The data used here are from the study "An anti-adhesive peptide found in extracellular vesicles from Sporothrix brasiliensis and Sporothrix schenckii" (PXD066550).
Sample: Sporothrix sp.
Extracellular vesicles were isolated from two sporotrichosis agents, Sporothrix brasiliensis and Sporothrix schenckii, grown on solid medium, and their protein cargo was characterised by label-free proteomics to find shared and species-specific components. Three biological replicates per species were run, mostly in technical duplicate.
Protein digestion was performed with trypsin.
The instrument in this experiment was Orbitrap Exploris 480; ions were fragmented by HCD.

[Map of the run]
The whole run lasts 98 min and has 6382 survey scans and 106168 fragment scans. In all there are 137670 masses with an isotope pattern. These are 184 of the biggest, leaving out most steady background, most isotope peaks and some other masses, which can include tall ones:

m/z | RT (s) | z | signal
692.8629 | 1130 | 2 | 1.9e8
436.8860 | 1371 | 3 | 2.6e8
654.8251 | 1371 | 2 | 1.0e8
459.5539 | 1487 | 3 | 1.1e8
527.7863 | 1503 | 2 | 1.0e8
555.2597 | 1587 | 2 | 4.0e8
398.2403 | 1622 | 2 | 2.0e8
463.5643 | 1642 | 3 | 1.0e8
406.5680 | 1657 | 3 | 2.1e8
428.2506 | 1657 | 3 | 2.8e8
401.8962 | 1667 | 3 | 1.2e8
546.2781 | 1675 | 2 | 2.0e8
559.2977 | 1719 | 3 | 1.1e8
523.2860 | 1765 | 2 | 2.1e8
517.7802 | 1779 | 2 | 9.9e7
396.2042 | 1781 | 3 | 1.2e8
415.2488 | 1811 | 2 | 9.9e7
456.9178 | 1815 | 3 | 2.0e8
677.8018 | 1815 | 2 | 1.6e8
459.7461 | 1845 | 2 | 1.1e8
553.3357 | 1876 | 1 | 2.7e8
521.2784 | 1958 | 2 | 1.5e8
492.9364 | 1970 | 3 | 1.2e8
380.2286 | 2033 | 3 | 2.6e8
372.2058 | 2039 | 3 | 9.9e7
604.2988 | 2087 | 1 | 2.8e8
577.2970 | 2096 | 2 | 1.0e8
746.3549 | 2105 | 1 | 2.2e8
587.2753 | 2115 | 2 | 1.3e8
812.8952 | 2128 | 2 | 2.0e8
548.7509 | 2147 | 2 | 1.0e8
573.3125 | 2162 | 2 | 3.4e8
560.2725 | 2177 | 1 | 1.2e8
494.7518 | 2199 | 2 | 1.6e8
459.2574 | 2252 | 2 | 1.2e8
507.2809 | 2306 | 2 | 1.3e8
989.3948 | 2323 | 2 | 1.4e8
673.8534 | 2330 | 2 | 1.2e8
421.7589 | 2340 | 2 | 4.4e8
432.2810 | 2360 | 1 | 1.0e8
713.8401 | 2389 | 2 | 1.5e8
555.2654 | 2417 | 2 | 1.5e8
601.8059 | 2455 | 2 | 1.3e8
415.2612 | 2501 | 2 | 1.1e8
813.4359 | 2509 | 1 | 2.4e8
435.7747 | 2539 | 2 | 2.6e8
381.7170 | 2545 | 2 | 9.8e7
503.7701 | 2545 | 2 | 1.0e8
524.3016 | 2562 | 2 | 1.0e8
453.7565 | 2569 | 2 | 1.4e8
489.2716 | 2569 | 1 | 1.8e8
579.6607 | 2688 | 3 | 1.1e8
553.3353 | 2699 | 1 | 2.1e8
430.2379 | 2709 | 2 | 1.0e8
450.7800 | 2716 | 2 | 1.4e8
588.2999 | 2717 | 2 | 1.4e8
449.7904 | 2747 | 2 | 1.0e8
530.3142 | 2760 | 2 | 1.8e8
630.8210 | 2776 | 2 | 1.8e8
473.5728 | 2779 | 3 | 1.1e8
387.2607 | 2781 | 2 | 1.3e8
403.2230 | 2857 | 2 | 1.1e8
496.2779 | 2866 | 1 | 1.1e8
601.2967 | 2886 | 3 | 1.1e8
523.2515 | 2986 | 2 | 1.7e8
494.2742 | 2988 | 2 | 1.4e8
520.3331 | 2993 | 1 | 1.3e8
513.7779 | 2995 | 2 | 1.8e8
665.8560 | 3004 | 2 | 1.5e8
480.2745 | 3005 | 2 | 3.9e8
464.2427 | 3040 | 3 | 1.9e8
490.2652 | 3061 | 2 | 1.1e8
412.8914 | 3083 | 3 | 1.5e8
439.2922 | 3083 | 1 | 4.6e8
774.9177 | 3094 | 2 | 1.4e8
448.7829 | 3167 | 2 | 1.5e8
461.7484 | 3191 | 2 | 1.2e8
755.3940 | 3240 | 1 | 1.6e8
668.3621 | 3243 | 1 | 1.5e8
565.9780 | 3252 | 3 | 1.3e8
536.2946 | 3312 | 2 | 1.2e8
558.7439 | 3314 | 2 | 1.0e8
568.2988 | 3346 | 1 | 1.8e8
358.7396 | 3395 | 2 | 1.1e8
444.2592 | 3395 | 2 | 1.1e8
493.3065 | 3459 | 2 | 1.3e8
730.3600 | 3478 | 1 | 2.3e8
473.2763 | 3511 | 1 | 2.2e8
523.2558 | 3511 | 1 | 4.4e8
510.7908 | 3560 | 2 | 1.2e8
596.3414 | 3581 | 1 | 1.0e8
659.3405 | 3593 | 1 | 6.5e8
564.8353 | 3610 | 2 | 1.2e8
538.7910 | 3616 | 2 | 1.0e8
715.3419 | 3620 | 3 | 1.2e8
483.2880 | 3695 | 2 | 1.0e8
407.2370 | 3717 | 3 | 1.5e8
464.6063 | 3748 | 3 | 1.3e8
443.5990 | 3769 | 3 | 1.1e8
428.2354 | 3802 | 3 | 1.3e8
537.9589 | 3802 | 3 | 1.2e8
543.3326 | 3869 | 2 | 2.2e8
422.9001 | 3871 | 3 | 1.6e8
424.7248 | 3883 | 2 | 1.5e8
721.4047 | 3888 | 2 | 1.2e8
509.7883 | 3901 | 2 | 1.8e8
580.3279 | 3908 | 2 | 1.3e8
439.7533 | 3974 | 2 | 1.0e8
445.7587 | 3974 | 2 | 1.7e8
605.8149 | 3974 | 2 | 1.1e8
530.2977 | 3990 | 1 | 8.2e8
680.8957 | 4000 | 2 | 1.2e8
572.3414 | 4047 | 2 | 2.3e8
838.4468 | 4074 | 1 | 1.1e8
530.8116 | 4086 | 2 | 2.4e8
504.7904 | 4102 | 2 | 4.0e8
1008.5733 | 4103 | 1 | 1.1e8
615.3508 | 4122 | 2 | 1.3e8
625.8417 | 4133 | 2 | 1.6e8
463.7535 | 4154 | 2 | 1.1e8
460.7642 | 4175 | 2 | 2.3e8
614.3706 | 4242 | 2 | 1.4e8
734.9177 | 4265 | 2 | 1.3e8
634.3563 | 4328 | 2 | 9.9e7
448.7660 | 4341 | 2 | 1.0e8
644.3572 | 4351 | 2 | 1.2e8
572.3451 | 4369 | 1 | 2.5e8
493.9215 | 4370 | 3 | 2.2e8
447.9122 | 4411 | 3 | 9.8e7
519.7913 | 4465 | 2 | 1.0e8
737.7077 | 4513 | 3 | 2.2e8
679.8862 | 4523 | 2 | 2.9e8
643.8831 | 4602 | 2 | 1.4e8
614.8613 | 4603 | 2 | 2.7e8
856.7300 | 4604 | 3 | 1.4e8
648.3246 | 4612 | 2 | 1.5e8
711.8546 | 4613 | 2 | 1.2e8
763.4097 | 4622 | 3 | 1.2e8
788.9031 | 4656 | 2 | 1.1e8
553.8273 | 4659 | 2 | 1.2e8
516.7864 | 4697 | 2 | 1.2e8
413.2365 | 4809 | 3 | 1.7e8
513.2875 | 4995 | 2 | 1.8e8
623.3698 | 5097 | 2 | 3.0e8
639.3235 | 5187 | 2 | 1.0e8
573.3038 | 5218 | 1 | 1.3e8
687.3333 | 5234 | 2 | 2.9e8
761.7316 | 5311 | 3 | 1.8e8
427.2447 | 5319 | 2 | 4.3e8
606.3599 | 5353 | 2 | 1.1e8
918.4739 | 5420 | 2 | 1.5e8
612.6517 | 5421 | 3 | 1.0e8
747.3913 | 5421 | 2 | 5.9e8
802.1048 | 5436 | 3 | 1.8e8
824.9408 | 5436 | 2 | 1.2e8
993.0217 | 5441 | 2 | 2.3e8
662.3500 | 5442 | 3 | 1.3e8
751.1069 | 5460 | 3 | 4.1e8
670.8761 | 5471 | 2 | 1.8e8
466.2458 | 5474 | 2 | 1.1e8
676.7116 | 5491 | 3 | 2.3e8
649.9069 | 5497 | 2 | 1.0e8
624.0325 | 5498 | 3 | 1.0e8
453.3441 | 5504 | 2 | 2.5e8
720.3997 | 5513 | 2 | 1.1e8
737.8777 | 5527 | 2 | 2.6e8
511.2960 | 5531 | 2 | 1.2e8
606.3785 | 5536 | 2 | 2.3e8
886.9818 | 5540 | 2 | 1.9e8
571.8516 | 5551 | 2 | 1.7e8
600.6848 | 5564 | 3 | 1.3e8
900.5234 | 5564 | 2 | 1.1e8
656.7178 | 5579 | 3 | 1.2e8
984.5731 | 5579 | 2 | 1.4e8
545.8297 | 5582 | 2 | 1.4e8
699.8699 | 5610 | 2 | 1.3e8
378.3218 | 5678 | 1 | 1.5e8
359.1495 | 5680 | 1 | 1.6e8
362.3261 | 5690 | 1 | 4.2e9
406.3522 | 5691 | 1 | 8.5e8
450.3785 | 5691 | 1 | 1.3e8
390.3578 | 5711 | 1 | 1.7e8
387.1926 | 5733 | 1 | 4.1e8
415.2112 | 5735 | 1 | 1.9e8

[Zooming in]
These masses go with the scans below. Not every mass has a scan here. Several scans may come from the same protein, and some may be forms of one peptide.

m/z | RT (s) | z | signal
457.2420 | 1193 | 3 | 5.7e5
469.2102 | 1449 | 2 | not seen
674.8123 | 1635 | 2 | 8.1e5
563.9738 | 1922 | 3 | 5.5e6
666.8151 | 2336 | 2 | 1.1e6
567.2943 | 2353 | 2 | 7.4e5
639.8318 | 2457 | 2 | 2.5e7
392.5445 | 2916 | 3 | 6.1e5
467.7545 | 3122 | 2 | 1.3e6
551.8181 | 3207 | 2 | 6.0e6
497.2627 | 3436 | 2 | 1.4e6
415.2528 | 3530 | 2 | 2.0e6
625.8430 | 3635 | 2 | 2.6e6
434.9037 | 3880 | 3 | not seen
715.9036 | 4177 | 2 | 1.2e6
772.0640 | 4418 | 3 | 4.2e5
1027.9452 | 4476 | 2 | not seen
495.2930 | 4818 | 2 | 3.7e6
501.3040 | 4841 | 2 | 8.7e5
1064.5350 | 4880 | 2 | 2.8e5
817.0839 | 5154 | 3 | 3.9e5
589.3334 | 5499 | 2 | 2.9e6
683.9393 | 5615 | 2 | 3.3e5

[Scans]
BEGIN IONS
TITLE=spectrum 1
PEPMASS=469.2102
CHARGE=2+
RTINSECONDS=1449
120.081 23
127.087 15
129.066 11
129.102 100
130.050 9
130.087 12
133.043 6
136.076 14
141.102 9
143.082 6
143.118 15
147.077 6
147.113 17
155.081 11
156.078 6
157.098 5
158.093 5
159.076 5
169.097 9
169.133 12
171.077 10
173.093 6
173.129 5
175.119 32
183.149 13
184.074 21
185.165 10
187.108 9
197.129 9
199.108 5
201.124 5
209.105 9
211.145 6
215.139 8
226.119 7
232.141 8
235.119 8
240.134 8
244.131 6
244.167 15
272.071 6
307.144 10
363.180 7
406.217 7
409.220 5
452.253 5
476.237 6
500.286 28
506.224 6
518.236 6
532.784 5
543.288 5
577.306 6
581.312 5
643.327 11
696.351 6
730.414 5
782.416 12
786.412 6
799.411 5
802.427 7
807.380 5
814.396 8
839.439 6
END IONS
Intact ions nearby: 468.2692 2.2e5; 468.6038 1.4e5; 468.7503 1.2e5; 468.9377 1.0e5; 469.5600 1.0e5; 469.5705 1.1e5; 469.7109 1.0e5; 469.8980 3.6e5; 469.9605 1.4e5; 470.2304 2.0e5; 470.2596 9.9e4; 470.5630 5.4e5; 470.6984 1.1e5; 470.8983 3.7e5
What each peak is: no assignments
Best match: unassigned

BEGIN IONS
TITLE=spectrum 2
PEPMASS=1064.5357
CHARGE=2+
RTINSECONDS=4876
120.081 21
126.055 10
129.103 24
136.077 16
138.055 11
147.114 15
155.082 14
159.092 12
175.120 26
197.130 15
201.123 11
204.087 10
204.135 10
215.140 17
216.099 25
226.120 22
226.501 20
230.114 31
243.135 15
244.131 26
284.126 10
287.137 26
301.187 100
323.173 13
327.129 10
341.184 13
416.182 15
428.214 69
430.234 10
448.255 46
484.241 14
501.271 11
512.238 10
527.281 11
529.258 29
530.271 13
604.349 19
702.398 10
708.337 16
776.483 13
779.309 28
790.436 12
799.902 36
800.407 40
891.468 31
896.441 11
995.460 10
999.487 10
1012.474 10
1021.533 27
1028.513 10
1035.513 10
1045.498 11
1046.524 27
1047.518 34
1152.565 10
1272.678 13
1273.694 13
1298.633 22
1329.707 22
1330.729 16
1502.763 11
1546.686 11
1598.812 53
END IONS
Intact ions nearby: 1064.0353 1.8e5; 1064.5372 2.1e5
What each peak is: 147.114 y1+ +K, 204.135 y2+ +G, 301.187 y3+ +P, 448.255 y4+ +F, 604.349 y6+ +GV, 790.436 y7+ +W, 891.468 y8+ +T, 1272.678 y12+, 1329.707 y13+ +G, 1598.812 y16+ +PGD, 799.902 y16++, 243.135 b2+ +LE, 529.258 b5+ +TNA, 129.103 y1-H2O+, 512.238 b5-NH3+, 215.140 a2+, 501.271 a5+, 226.120 int APG, 287.137 int TNA, 327.129 int PGDG, 416.182 int ETNA, 120.081 imm F, 159.092 imm W, 800.407 y16++ M+1
Best match: LETNAPGDGPNAVTWGVFPGK as its M+1 isotope
Match confidence: firm, 99%
Source protein: Methylenetetrahydrofolate reductase (NAD(P)H) met13 (MET13, A0ABP0AJT3, Sporothrix eucalyptigena)

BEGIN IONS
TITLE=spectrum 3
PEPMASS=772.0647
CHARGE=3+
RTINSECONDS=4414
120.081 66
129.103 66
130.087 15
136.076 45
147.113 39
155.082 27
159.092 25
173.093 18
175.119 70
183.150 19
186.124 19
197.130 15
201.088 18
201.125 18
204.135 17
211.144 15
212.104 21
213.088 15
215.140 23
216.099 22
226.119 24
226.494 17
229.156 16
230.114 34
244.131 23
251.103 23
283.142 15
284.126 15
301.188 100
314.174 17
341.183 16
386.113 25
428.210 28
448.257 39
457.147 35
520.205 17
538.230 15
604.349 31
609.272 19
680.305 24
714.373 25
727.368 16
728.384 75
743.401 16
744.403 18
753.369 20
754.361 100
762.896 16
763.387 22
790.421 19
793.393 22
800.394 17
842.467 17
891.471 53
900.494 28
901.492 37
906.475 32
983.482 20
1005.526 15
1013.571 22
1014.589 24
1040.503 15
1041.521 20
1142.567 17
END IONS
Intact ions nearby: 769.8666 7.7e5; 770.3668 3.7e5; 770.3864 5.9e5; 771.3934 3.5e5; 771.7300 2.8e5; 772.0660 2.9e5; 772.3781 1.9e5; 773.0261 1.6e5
What each peak is: 147.113 y1+ +K, 204.135 y2+ +G, 301.188 y3+ +P, 448.257 y4+ +F, 604.349 y6+ +GV, 790.421 y7+ +W, 891.471 y8+ +T, 186.124 b2+ +GK, 714.373 b7+, 983.482 b10+ +PGD, 1040.503 b11+ +G, 129.103 y1-H2O+, 130.087 y1-NH3+, 753.369 b16-NH3++, 226.119 int APG, 283.142 int NAP, 538.230 int PGDGPN, 120.081 imm F, 159.092 imm W
Best match: GKLETNAPGDGPNAVTWGVFPGK as its M+2 isotope
Match confidence: good, 95%
Competing matches: GKLETNAPGDGPN[+0.9840]AVTWGVFPGK as its M+1 isotope (speculative, 5%)
Source protein: Methylenetetrahydrofolate reductase (NAD(P)H) met13 (MET13, A0ABP0AJT3, Sporothrix eucalyptigena)

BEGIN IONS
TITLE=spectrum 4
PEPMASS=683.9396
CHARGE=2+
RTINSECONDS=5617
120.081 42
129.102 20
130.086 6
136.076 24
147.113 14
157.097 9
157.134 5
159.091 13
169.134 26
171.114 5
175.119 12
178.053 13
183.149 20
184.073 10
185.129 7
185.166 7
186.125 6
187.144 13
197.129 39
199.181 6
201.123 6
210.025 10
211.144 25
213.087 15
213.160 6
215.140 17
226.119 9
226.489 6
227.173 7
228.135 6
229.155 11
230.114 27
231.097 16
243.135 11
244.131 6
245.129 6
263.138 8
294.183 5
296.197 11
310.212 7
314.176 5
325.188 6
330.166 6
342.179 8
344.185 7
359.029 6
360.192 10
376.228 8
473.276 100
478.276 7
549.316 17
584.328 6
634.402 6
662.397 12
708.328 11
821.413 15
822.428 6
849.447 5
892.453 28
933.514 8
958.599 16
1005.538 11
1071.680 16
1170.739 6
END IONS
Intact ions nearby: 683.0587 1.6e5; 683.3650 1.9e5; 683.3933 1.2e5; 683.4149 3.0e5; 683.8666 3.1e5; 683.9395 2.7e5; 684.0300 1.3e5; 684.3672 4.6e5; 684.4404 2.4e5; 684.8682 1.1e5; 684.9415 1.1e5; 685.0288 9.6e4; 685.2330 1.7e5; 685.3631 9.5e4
What each peak is: 147.113 y1+ +K, 958.599 y9+, 1071.680 y10+ +I, 1170.739 y11+ +V, 634.402 y12++ +P, 197.129 b2+ +VP, 296.197 b3+ +V, 129.102 y1-H2O+, 130.086 y1-NH3+, 169.134 a2+
Best match: VPVISQIVSLAIK
Match confidence: good, 90%
Source protein: AP-3 complex subunit beta (APL6, A0ABP0B1L7, Sporothrix eucalyptigena)

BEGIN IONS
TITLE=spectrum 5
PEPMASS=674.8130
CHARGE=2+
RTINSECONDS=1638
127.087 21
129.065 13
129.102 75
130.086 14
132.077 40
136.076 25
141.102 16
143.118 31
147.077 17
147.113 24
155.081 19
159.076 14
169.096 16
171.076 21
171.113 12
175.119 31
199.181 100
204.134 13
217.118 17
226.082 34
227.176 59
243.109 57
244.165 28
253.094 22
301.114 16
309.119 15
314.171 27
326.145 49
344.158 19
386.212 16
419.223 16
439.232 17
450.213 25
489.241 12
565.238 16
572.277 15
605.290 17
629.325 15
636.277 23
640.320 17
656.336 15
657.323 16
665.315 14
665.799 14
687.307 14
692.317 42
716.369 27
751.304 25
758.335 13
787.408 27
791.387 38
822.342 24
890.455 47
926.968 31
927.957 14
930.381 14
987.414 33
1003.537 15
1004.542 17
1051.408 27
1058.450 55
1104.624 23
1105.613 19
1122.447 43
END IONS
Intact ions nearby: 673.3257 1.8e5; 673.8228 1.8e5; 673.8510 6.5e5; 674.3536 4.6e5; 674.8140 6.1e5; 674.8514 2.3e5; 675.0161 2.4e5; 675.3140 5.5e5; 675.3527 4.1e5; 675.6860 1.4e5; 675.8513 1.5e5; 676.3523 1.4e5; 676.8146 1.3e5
What each peak is: 175.119 y1+ +R, 450.213 y4+ +GM[+15.9949]A, 565.238 y5+ +D, 636.277 y6+ +A, 751.304 y7+ +D, 822.342 y8+ +A, 1051.408 y11+ +GGD, 1122.447 y12+ +A, 227.176 b2+ +LL, 386.212 y4-CH4SO+, 572.277 y6-CH4SO+, 687.307 y7-CH4SO+, 987.414 y11-CH4SO+, 1058.450 y12-CH4SO+, 199.181 a2+, 301.114 int AGGD
Best match: LLAGGDADADGM[+15.9949]AR
Match confidence: firm, 99%
Source protein: Nucleolar GTP-binding protein 2 (NOG2, A0ABP0AR31, Sporothrix eucalyptigena)

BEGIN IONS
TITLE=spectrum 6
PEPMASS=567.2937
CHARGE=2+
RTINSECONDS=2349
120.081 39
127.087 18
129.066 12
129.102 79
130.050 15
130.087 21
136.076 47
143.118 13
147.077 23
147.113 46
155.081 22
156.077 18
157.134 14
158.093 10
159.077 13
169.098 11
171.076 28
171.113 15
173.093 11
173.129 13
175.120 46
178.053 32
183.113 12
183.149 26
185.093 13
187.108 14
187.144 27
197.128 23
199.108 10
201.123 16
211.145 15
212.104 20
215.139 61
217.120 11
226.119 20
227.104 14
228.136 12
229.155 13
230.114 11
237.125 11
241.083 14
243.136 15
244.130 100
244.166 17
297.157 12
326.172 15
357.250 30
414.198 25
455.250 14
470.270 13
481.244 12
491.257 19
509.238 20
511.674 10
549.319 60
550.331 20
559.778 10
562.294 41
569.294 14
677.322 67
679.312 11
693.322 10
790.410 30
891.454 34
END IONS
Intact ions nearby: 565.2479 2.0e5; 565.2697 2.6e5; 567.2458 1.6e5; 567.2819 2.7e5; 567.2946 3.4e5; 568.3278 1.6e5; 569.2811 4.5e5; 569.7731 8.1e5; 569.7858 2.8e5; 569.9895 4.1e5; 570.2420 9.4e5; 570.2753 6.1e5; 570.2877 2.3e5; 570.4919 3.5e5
What each peak is: 175.120 y1+ +R, 491.257 y5+, 562.294 y6+ +A, 677.322 y7+ +D, 790.410 y8+ +L, 891.454 y9+ +T, 243.136 b2+ +EL, 158.093 y1-NH3+, 237.125 y5-H2O++, 326.172 b3-H2O+, 215.139 a2+, 212.104 int SAA-H2O, 230.114 int SAA
Best match: ELTLDASSAAR
Match confidence: firm, 99%
Source protein: AP-3 complex subunit beta (APL6, A0ABP0B1L7, Sporothrix eucalyptigena)

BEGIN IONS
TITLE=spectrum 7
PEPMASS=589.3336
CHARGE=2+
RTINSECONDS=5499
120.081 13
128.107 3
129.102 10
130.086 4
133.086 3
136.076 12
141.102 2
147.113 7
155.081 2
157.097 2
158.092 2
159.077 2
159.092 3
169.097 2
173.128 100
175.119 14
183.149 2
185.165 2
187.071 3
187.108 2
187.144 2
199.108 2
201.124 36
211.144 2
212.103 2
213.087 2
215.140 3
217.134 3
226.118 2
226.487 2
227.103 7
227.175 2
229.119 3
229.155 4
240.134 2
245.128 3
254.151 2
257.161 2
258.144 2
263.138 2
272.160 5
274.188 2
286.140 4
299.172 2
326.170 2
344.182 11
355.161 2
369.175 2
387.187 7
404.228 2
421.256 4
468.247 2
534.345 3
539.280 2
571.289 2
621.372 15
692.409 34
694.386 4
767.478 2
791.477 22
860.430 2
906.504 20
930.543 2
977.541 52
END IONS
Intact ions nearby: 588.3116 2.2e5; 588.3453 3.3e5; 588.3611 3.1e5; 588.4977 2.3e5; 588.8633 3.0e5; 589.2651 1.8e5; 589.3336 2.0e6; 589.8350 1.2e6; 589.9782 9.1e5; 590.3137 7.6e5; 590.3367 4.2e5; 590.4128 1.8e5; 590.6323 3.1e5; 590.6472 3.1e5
What each peak is: 175.119 y1+ +R, 274.188 y2+ +V, 421.256 y3+ +F, 534.345 y4+ +I, 621.372 y5+ +S, 692.409 y6+ +A, 791.477 y7+ +V, 906.504 y8+ +D, 977.541 y9+ +A, 201.124 b2+ +SI, 272.160 b3+ +A, 387.187 b4+ +D, 158.092 y1-NH3+, 257.161 y2-NH3+, 404.228 y3-NH3+, 254.151 b3-H2O+, 369.175 b4-H2O+, 468.247 b5-H2O+, 539.280 b6-H2O+, 173.128 a2+, 159.077 int AS, 187.071 int AD, 240.134 int VAS-H2O, 258.144 int VAS, 286.140 int ADV, 120.081 imm F
Best match: SIADVASIFVR
Match confidence: firm, 99%
Source protein: Methylenetetrahydrofolate reductase (NAD(P)H) met13 (MET13, A0ABP0AJT3, Sporothrix eucalyptigena)

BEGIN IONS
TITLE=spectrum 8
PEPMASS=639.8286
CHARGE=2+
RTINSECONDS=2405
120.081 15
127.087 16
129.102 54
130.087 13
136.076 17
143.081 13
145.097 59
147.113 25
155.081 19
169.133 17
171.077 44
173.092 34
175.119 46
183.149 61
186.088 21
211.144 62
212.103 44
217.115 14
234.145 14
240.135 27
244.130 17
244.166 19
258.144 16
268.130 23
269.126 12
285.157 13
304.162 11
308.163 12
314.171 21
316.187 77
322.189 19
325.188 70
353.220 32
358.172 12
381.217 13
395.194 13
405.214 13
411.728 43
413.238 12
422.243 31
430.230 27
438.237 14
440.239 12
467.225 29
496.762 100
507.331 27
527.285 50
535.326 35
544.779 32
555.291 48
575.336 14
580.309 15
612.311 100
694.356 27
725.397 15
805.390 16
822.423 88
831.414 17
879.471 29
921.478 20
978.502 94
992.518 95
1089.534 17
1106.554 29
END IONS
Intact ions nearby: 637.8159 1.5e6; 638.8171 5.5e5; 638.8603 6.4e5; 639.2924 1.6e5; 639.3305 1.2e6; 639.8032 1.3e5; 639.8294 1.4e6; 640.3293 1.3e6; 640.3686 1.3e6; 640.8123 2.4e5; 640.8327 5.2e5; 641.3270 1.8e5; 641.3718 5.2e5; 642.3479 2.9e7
What each peak is: 175.119 y1+ +R, 304.162 y2+ +E, 467.225 y3+ +Y, 580.309 y4+ +L, 694.356 y5+ +N, 921.478 y7+ +VQ, 978.502 y8+ +G, 1106.554 y9+ +Q, 173.092 b2+ +TA, 358.172 b4+ +QG, 805.390 y6-NH3+, 1089.534 y9-NH3+, 544.779 y9-H2O++, 155.081 b2-H2O+, 145.097 a2+, 285.157 int QGV, 136.076 imm Y
Best match: TAQGVQNLYER
Match confidence: firm, 99%
Source protein: Methylenetetrahydrofolate reductase (NAD(P)H) met13 (MET13, A0ABP0AJT3, Sporothrix eucalyptigena)

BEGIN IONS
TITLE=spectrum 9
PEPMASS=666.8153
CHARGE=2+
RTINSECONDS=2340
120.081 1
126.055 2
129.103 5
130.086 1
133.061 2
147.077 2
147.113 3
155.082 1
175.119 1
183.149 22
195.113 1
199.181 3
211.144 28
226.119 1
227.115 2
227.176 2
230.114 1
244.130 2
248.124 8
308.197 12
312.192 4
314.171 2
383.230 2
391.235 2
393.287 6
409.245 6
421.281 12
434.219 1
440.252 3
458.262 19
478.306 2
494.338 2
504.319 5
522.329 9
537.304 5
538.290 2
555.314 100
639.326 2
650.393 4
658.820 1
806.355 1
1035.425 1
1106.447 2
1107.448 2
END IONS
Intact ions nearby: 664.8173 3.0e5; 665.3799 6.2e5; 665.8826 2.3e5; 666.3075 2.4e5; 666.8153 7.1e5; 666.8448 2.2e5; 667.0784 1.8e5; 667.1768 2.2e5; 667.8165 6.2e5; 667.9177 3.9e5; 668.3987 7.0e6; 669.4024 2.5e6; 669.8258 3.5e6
Compared with scan 5, this peptide measures about 16.00 Da lighter. Shared peaks include scan 5's b2+ and y1+. Shifted by that mass: that scan's y4+ to 434.219, y8+ to 806.355, y11+ to 1035.425, y12+ to 1106.447.
What each peak is: 175.119 y1+ +R, 434.219 y4+ +GMA, 806.355 y8+, 1035.425 y11+ +GGD, 1106.447 y12+ +A, 227.176 b2+ +LL, 199.181 a2+, 1107.448 y12+ M+1
Best match: LLAGGDADADGMAR
Match confidence: good, 90%
Source protein: Nucleolar GTP-binding protein 2 (NOG2, A0ABP0AR31, Sporothrix eucalyptigena)

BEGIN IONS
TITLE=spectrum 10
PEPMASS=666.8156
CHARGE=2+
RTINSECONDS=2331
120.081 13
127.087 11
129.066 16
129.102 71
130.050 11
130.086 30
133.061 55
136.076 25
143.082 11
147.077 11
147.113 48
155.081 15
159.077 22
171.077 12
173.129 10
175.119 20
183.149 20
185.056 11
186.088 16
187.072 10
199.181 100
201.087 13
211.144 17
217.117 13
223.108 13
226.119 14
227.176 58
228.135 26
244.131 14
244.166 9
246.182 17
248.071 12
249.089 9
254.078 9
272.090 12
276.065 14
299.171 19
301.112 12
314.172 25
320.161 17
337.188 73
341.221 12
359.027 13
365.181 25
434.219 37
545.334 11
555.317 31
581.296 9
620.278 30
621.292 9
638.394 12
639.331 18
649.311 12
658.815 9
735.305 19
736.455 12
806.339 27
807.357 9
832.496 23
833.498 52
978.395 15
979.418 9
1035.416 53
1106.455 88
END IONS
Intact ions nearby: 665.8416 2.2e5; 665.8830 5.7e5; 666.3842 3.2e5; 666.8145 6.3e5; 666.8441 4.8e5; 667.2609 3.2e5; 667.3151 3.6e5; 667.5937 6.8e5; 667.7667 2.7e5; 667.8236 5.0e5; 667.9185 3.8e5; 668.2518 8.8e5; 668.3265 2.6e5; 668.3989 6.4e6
The same precursor as scan 9 and at about the same time. Shared peaks include scan 9's b2+, y1+, y4+, y8+, y11+ and y12+.
What each peak is: 175.119 y1+ +R, 434.219 y4+ +GMA, 620.278 y6+ +AD, 735.305 y7+ +D, 806.339 y8+ +A, 978.395 y10+ +GD, 1035.416 y11+ +G, 1106.455 y12+ +A, 227.176 b2+ +LL, 199.181 a2+, 186.088 int AGG, 299.171 int LAGG
Best match: LLAGGDADADGMAR
Match confidence: firm, 99%
Source protein: Nucleolar GTP-binding protein 2 (NOG2, A0ABP0AR31, Sporothrix eucalyptigena)

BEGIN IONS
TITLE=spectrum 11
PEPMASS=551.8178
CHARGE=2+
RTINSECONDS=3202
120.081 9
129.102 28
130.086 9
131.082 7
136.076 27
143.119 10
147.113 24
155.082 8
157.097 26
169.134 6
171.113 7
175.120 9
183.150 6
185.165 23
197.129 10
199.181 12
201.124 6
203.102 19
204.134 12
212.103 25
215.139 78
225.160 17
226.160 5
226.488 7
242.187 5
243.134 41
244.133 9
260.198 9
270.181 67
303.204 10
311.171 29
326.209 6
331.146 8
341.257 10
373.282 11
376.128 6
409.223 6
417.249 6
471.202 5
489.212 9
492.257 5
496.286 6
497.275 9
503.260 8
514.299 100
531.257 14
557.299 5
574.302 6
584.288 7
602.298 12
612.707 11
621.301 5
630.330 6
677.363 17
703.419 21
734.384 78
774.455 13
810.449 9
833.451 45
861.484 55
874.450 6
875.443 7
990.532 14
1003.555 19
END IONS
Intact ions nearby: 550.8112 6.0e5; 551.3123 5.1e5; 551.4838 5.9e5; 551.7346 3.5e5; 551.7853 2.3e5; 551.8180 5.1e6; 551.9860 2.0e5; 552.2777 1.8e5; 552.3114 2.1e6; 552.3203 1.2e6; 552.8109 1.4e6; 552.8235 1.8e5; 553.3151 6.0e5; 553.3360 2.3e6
What each peak is: 147.113 y1+ +K, 204.134 y2+ +G, 303.204 y3+ +V, 417.249 y4+ +N, 514.299 y5+ +P, 677.363 y6+ +Y, 734.384 y7+ +G, 833.451 y8+ +V, 1003.555 y10+ +GL, 157.097 b2+ +VG, 270.181 b3+ +L, 130.086 y1-NH3+, 497.275 y5-NH3+, 129.102 a2+, 242.187 a3+, 143.119 int GL-CO, 171.113 int GL, 212.103 int PN, 311.171 int PNV, 136.076 imm Y
Best match: VGLVGYPNVGK
Match confidence: firm, 99%
Source protein: Nucleolar GTP-binding protein 2 (NOG2, A0ABP0AR31, Sporothrix eucalyptigena)

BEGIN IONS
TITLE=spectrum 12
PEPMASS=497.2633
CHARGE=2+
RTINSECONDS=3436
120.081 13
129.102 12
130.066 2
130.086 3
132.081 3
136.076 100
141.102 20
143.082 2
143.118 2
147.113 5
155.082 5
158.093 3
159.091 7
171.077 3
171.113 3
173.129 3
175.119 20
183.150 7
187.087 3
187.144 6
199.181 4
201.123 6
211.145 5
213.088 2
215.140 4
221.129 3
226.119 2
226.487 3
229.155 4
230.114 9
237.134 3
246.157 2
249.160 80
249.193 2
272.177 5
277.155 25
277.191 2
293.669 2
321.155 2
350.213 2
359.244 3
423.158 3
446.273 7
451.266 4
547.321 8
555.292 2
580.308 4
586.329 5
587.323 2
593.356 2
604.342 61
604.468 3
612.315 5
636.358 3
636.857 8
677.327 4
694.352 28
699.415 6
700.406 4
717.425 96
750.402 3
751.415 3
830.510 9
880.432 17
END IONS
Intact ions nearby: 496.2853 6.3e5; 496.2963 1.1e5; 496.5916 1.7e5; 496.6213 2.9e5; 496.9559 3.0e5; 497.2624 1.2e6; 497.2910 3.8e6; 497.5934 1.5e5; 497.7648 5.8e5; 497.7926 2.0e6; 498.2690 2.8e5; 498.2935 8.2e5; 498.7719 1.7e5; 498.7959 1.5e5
What each peak is: 175.119 y1+ +R, 451.266 y3+ +LY, 580.308 y4+ +E, 694.352 y5+ +N, 880.432 y6+ +W, 158.093 y1-NH3+, 321.155 y2-NH3+, 677.327 y5-NH3+, 272.177 a2+, 136.076 imm Y, 159.091 imm W
Best match: IWNELYR
Match confidence: good, 95%
Source protein: Nucleolar GTP-binding protein 2 (NOG2, A0ABP0AR31, Sporothrix eucalyptigena)

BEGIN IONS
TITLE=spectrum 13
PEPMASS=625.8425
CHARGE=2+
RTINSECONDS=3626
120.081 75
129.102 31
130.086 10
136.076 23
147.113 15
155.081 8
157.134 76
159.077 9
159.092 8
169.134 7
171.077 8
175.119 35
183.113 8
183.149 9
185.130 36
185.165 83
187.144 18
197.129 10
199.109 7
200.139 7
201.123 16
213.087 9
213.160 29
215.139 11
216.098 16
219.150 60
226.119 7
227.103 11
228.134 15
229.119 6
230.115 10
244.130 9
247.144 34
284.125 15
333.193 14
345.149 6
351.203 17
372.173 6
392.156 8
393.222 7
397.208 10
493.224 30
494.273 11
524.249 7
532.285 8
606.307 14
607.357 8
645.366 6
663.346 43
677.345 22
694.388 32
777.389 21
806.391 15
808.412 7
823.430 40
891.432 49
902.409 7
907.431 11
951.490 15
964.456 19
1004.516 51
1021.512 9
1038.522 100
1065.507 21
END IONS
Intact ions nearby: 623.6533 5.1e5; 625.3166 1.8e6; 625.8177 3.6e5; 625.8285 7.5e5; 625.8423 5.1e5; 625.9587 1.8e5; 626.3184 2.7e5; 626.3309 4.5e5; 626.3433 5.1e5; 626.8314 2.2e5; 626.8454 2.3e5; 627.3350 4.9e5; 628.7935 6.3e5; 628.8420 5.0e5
What each peak is: 175.119 y1+ +R, 393.222 y3+ +AF, 494.273 y4+ +T, 607.357 y5+ +L, 694.388 y6+ +S, 823.430 y7+ +E, 951.490 y8+ +Q, 1038.522 y9+ +S, 213.160 b2+ +VI, 185.165 a2+, 120.081 imm F
Best match: VISQESLTAFR
Match confidence: firm, 99%
Source protein: Nucleolar GTP-binding protein 2 (NOG2, A0ABP0AR31, Sporothrix eucalyptigena)
Further peaks fit a co-eluting peptide: ALTGTEAIC[+57.0215]WK (2+), giving 147.113 y1+, 185.130 b2+, 333.193 y2+, 493.224 y3+, 606.307 y4+, 677.345 y5+, 806.391 y6+, 907.431 y7+, 964.456 y8+, 1065.507 y9+

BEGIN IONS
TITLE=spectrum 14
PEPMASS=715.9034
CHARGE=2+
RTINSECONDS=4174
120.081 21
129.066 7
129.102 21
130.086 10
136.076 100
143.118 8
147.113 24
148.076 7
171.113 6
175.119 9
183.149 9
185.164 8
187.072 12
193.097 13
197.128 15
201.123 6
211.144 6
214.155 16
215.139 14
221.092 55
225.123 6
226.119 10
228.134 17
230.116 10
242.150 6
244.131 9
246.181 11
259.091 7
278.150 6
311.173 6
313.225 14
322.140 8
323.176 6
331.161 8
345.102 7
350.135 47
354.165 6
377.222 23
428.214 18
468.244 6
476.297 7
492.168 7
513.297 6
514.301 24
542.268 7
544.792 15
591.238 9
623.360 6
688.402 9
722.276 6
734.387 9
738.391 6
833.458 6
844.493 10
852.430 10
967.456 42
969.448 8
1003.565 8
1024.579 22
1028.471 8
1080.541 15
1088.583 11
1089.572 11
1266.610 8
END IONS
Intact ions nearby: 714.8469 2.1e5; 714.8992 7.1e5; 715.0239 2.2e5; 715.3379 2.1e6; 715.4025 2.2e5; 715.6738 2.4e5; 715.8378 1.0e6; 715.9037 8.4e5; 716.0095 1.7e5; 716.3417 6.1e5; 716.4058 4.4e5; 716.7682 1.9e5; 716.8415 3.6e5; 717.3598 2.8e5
Compared with scan 11, this peptide measures about 328.17 Da heavier. Recurring here: scan 11's y1+, y5+, y7+, y8+ and y10+.
What each peak is: 147.113 y1+ +K, 514.301 y5+, 734.387 y7+ +GY, 833.458 y8+ +V, 1003.565 y10+ +GL, 242.150 b2+ +QI, 129.102 y1-H2O+, 130.086 y1-NH3+, 225.123 b2-NH3+, 311.173 b3-H2O+, 468.244 b5-NH3+, 214.155 a2+, 226.119 int SVG-H2O, 244.131 int SVG, 136.076 imm Y
Best match: QISVGLVGYPNVGK
Match confidence: good, 90%
Source protein: Nucleolar GTP-binding protein 2 (NOG2, A0ABP0AR31, Sporothrix eucalyptigena)
Further peaks fit a co-eluting peptide: LGGIPM[+15.9949]GVIAVETR (2+), giving 171.113 b2+, 175.119 y1+, 228.134 b3+, 688.402 y6+, 844.493 y8+, 1088.583 y10+

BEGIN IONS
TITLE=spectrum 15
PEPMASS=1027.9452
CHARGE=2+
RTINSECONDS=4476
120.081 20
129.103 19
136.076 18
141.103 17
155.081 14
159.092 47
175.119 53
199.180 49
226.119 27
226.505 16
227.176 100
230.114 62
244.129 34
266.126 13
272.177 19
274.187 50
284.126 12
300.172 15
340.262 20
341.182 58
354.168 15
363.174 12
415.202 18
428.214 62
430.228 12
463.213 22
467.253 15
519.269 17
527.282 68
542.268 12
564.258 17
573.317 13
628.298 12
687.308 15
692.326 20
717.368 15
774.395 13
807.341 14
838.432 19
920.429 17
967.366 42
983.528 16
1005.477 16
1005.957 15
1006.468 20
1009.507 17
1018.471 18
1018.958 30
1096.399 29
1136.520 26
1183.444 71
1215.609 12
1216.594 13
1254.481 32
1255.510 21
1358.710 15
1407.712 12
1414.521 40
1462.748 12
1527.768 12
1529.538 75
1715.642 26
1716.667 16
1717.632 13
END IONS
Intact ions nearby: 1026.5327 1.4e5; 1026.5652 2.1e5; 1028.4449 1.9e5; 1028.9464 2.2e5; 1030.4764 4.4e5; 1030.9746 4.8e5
What each peak is: 175.119 y1+ +R, 463.213 y3+ +C[+57.0215]Q, 564.258 y4+ +T, 692.326 y5+ +Q, 807.341 y6+ +D, 967.366 y7+ +C[+57.0215], 1096.399 y8+ +E, 1183.444 y9+ +S, 1254.481 y10+ +A, 1414.521 y11+ +C[+57.0215], 1529.538 y12+ +D, 1715.642 y13+ +W, 227.176 b2+ +LL, 340.262 b3+ +L, 199.180 a2+, 159.092 imm W
Best match: LLLWDC[+57.0215]ASEC[+57.0215]DQTC[+57.0215]QR
Match confidence: firm, 99%
Source protein: Post-GPI attachment to proteins factor 3 (SEUCBS140593_010074, A0ABP0D2P0, Sporothrix eucalyptigena)

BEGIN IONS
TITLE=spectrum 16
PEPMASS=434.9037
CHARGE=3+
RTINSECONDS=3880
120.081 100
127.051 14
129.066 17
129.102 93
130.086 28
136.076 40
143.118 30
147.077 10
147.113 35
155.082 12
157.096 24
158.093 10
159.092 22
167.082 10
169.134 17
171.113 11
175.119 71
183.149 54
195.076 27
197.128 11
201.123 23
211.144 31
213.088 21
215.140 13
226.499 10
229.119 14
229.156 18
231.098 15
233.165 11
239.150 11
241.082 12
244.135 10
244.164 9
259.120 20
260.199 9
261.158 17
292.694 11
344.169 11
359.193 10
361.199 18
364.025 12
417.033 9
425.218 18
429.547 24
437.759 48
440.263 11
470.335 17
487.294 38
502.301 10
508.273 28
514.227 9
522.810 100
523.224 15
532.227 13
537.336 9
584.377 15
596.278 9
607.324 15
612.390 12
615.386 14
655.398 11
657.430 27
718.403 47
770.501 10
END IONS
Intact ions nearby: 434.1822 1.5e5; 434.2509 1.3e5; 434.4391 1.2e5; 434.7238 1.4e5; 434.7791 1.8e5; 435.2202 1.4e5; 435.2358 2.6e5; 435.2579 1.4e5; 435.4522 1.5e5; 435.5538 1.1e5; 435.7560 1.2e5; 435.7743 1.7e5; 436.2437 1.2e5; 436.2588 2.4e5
What each peak is: 175.119 y1+ +R, 361.199 y2+ +W, 508.273 y3+ +F, 718.403 y5+ +PI, 437.759 y6++ +R, 487.294 y7++ +V, 522.810 y8++ +A, 158.093 y1-NH3+, 344.169 y2-NH3+, 241.082 b2-H2O+, 231.098 a2+, 120.081 imm F, 159.092 imm W
Best match: EEAVRPIFWR
Match confidence: firm, 99%
Source protein: a variant or close relative of Methylenetetrahydrofolate reductase (NAD(P)H) met13 (MET13, A0ABP0AJT3, Sporothrix eucalyptigena)

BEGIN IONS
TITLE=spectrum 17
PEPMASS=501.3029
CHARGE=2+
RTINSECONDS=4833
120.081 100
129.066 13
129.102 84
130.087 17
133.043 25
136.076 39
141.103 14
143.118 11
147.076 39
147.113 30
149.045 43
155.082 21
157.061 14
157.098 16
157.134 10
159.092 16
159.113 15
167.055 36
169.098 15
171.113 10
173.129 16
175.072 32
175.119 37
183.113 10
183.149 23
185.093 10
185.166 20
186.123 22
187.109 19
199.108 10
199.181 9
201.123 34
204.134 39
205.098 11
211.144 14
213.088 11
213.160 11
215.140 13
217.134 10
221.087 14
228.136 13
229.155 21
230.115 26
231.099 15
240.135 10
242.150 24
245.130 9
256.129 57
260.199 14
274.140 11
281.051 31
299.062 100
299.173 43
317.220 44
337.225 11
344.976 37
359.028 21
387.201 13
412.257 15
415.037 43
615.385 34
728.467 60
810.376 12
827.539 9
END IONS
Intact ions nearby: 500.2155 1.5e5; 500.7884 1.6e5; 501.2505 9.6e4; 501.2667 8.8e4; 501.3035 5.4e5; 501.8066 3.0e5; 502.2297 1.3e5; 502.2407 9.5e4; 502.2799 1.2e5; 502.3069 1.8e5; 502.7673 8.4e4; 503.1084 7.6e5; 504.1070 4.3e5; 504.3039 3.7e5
What each peak is: 147.113 y1+ +K, 204.134 y2+ +G, 317.220 y3+ +L, 615.385 y6+ +NAL, 728.467 y7+ +L, 827.539 y8+ +V, 175.072 b2+ +SS, 274.140 b3+ +V, 129.102 y1-H2O+, 130.087 y1-NH3+, 186.123 y2-H2O+, 187.109 y2-NH3+, 157.061 b2-H2O+, 256.129 b3-H2O+, 147.076 a2+, 299.173 int LNA, 412.257 int LNAL
Best match: SSVLNALLGK
Match confidence: firm, 99%
Source protein: Nucleolar GTP-binding protein 2 (NOG2, A0ABP0AR31, Sporothrix eucalyptigena)

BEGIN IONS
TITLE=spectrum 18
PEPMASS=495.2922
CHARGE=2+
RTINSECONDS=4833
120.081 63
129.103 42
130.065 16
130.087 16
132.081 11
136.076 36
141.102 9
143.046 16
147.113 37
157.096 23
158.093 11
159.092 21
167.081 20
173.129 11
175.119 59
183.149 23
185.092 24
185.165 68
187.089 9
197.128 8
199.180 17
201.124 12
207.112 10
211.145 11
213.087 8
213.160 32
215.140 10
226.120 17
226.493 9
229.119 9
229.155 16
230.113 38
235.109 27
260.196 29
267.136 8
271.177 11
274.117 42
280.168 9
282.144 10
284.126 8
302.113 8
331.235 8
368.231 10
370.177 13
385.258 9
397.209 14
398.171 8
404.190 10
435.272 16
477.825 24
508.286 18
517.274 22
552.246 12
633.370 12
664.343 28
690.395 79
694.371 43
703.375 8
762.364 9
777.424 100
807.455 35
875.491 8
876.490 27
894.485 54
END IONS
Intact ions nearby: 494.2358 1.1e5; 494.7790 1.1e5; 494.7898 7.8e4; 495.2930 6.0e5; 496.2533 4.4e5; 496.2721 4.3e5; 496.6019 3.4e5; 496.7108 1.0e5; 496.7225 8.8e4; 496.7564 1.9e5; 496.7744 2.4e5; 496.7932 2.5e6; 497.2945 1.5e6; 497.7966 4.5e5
What each peak is: 175.119 y1+ +R, 435.272 y3+ +FL, 664.343 y5+ +ND, 777.424 y6+ +L, 876.490 y7+ +V, 213.160 b2+ +IV, 158.093 y1-NH3+, 271.177 y2-NH3+, 267.136 y4-NH3++, 185.165 a2+, 120.081 imm F
Best match: IVLNDFLR
Match confidence: good, 85%
Source protein: Nucleolar GTP-binding protein 2 (NOG2, A0ABP0AR31, Sporothrix eucalyptigena)

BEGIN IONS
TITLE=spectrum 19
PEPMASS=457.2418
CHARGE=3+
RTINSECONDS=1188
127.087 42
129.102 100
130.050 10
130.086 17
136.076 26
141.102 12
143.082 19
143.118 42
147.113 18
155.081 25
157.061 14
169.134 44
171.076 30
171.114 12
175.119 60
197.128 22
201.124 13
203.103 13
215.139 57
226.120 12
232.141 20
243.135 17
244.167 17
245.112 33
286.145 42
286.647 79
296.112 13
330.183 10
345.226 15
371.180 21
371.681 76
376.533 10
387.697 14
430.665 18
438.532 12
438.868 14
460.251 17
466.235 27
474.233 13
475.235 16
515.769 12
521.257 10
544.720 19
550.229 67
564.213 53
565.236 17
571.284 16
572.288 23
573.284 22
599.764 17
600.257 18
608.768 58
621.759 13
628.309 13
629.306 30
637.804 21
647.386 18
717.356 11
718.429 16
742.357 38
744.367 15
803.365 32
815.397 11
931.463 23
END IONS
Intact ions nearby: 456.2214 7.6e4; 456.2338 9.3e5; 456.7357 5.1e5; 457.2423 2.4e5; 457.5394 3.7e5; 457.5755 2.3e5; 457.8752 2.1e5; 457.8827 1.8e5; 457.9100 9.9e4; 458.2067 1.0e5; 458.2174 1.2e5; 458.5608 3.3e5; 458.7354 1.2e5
What each peak is: 175.119 y1+ +R, 345.226 y3+ +AV, 460.251 y4+ +D, 803.365 y7+ +NND, 931.463 y8+ +K, 466.235 y8++, 515.769 y9++ +V, 376.533 y10+++ +P, 243.135 b2+ +LE, 215.139 a2+
Best match: LEPVKNNDDAVR
Match confidence: firm, 99%
Source protein: Methylenetetrahydrofolate reductase (NAD(P)H) met13 (MET13, A0ABP0AJT3, Sporothrix eucalyptigena)

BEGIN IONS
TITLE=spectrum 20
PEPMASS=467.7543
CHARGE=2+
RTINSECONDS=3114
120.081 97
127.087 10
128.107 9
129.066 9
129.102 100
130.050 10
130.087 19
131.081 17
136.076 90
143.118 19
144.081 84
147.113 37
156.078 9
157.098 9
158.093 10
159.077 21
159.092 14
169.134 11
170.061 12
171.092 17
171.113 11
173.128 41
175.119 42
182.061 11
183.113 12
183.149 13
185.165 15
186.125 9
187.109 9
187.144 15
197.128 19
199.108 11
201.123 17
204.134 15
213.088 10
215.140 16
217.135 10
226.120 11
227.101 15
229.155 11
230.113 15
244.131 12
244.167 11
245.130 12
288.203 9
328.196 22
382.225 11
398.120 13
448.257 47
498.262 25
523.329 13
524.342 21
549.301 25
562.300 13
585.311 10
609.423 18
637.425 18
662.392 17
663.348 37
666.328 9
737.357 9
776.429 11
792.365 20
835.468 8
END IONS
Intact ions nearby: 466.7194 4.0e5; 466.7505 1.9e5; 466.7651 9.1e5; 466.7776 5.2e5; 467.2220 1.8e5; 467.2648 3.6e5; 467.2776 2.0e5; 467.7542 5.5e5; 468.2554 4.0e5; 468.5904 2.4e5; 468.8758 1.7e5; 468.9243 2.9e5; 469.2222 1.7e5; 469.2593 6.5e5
What each peak is: 147.113 y1+ +K, 204.134 y2+ +G, 448.257 y4+ +PF, 562.300 y5+ +N, 663.348 y6+ +T, 776.429 y7+ +I, 159.077 b2+ +AS, 129.102 y1-H2O+, 130.087 y1-NH3+, 186.125 y2-H2O+, 187.109 y2-NH3+, 131.081 a2+, 244.167 a3+, 120.081 imm F
Best match: ASITNPFGK
Match confidence: firm, 99%
Source protein: Nucleolar GTP-binding protein 2 (NOG2, A0ABP0AR31, Sporothrix eucalyptigena)

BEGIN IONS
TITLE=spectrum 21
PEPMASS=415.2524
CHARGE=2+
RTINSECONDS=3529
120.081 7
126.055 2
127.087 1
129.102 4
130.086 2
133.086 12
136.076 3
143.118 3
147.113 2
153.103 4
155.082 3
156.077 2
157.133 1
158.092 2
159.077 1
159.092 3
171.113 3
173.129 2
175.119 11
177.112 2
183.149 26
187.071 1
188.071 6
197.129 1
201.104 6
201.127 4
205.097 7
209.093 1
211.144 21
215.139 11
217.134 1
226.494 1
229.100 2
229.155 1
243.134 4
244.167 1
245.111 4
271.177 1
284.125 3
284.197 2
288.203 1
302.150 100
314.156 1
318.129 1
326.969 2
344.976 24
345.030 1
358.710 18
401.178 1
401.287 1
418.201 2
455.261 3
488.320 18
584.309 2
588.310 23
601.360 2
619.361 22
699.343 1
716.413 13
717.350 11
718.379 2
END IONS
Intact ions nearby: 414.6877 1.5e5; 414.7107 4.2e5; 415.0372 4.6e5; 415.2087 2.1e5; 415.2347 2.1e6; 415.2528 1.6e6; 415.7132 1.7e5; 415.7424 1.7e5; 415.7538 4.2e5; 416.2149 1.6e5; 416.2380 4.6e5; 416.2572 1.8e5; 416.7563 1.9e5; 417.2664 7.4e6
What each peak is: 175.119 y1+ +R, 288.203 y2+ +I, 401.287 y3+ +L, 488.320 y4+ +S, 619.361 y5+ +M, 716.413 y6+ +P, 358.710 y6++, 211.144 b2+ +LP, 158.092 y1-NH3+, 271.177 y2-NH3+, 183.149 a2+
Best match: LPMSLIR
Match confidence: firm, 99%
Source protein: Nucleolar GTP-binding protein 2 (NOG2, A0ABP0AR31, Sporothrix eucalyptigena)

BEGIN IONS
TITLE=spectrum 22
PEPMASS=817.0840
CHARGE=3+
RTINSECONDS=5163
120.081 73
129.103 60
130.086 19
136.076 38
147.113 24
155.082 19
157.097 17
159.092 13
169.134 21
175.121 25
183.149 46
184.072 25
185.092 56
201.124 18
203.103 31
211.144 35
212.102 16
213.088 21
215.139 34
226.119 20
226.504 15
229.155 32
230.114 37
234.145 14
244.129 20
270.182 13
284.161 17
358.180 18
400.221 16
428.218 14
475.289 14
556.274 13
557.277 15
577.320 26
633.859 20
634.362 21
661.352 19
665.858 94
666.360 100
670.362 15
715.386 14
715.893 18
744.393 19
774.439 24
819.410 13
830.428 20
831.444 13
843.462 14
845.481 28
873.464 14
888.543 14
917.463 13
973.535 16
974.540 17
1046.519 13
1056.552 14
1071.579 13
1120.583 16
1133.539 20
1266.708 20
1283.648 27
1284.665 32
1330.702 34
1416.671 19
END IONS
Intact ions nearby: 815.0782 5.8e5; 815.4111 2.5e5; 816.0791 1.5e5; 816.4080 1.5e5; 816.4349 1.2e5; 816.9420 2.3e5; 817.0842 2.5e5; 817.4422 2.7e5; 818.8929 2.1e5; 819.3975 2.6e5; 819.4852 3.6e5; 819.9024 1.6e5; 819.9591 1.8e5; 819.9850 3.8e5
What each peak is: 175.121 y1+ +R, 830.428 y8+, 917.463 y9+ +S, 1046.519 y10+ +E, 1133.539 y11+ +S, 1416.671 y13+ +PW, 715.386 y7-H2O+, 136.076 imm Y, 159.092 imm W
Best match: YLKGEIQSLPWSESPLTGEASR as its M+1 isotope
Match confidence: tentative, 50%
Competing matches: YLKGEIQ[+0.9840]SLPWSESPLTGEASR (speculative, 20%)
Source protein: Methylenetetrahydrofolate reductase (NAD(P)H) met13 (MET13, A0ABP0AJT3, Sporothrix eucalyptigena), if the peptide is right

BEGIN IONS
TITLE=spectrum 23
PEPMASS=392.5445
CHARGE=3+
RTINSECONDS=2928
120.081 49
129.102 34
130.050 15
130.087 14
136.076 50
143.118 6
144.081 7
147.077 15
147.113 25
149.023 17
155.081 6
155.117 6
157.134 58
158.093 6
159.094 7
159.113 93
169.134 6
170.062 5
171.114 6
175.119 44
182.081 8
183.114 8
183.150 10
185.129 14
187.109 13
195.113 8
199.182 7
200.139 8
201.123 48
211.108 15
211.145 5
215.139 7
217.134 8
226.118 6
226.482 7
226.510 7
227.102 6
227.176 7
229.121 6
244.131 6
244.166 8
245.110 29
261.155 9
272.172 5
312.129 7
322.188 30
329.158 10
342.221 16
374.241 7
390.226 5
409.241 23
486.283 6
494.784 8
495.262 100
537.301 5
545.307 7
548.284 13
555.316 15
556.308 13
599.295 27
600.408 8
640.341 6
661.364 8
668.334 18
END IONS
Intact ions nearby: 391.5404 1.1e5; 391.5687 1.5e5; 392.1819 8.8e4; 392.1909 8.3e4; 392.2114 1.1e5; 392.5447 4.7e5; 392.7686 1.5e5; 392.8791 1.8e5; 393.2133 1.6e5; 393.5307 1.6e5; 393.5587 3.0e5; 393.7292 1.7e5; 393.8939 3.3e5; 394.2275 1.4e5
What each peak is: 175.119 y1+ +R, 322.188 y2+ +F, 226.118 y3++ +E, 548.284 y4+ +P, 661.364 y5+ +L, 409.241 y6++ +R, 495.262 y8++ +GD, 187.109 b2+ +SV, 244.131 b3+ +G, 158.093 y1-NH3+, 159.113 a2+, 329.158 int GDR, 120.081 imm F
Best match: SVGDRLPEFR
Match confidence: firm, 99%
Source protein: Post-GPI attachment to proteins factor 3 (SEUCBS140593_010074, A0ABP0D2P0, Sporothrix eucalyptigena)

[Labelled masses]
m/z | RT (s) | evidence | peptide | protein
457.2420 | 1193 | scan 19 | LEPVKNNDDAVR | MET13
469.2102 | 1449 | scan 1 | no label | -
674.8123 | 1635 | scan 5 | LLAGGDADADGM[+15.9949]AR | NOG2
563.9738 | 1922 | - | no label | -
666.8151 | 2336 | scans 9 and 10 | LLAGGDADADGMAR | NOG2
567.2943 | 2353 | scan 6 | ELTLDASSAAR | APL6
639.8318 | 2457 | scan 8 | TAQGVQNLYER | MET13
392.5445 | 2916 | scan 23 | SVGDRLPEFR | Post-GPI attachment to proteins factor 3 (A0ABP0D2P0)
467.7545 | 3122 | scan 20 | ASITNPFGK | NOG2
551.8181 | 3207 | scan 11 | VGLVGYPNVGK | NOG2
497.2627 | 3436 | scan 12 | IWNELYR | NOG2
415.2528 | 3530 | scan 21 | LPMSLIR | NOG2
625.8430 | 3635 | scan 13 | VISQESLTAFR | NOG2
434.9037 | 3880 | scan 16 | EEAVRPIFWR | a variant or close relative of MET13
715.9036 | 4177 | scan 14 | QISVGLVGYPNVGK | NOG2
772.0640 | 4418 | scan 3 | GKLETNAPGDGPNAVTWGVFPGK as its M+2 isotope | MET13
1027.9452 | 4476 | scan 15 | LLLWDC[+57.0215]ASEC[+57.0215]DQTC[+57.0215]QR | Post-GPI attachment to proteins factor 3 (A0ABP0D2P0)
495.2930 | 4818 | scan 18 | IVLNDFLR | NOG2
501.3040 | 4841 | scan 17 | SSVLNALLGK | NOG2
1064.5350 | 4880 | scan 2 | LETNAPGDGPNAVTWGVFPGK as its M+1 isotope | MET13
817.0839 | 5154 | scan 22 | YLKGEIQSLPWSESPLTGEASR as its M+1 isotope (only a guess) | MET13, if the peptide is right
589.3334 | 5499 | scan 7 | SIADVASIFVR | MET13
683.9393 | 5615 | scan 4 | VPVISQIVSLAIK | APL6

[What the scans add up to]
- Scans 2, 3, 7, 8, 16 and 19: 6 peptides of Methylenetetrahydrofolate reductase (NAD(P)H) met13 (MET13, A0ABP0AJT3, Sporothrix eucalyptigena) or of its close relatives. Scan 22 may belong here too.
- Scans 4 and 6: 2 peptides of AP-3 complex subunit beta (APL6, A0ABP0B1L7, Sporothrix eucalyptigena). These scans cover residues 16-26 and 138-150 of its 884 residues.
- Scans 5, 9, 10, 11, 12, 13, 14, 17, 18, 20 and 21: 9 peptides of Nucleolar GTP-binding protein 2 (NOG2, A0ABP0AR31, Sporothrix eucalyptigena). These scans cover residues 83-93, 113-119, 237-243, 314-322, 341-364 and 464-485 of its 656 residues.
- Scans 15 and 23: 2 peptides of Post-GPI attachment to proteins factor 3 (SEUCBS140593_010074, A0ABP0D2P0, Sporothrix eucalyptigena). These scans cover residues 37-46 and 72-87 of its 336 residues.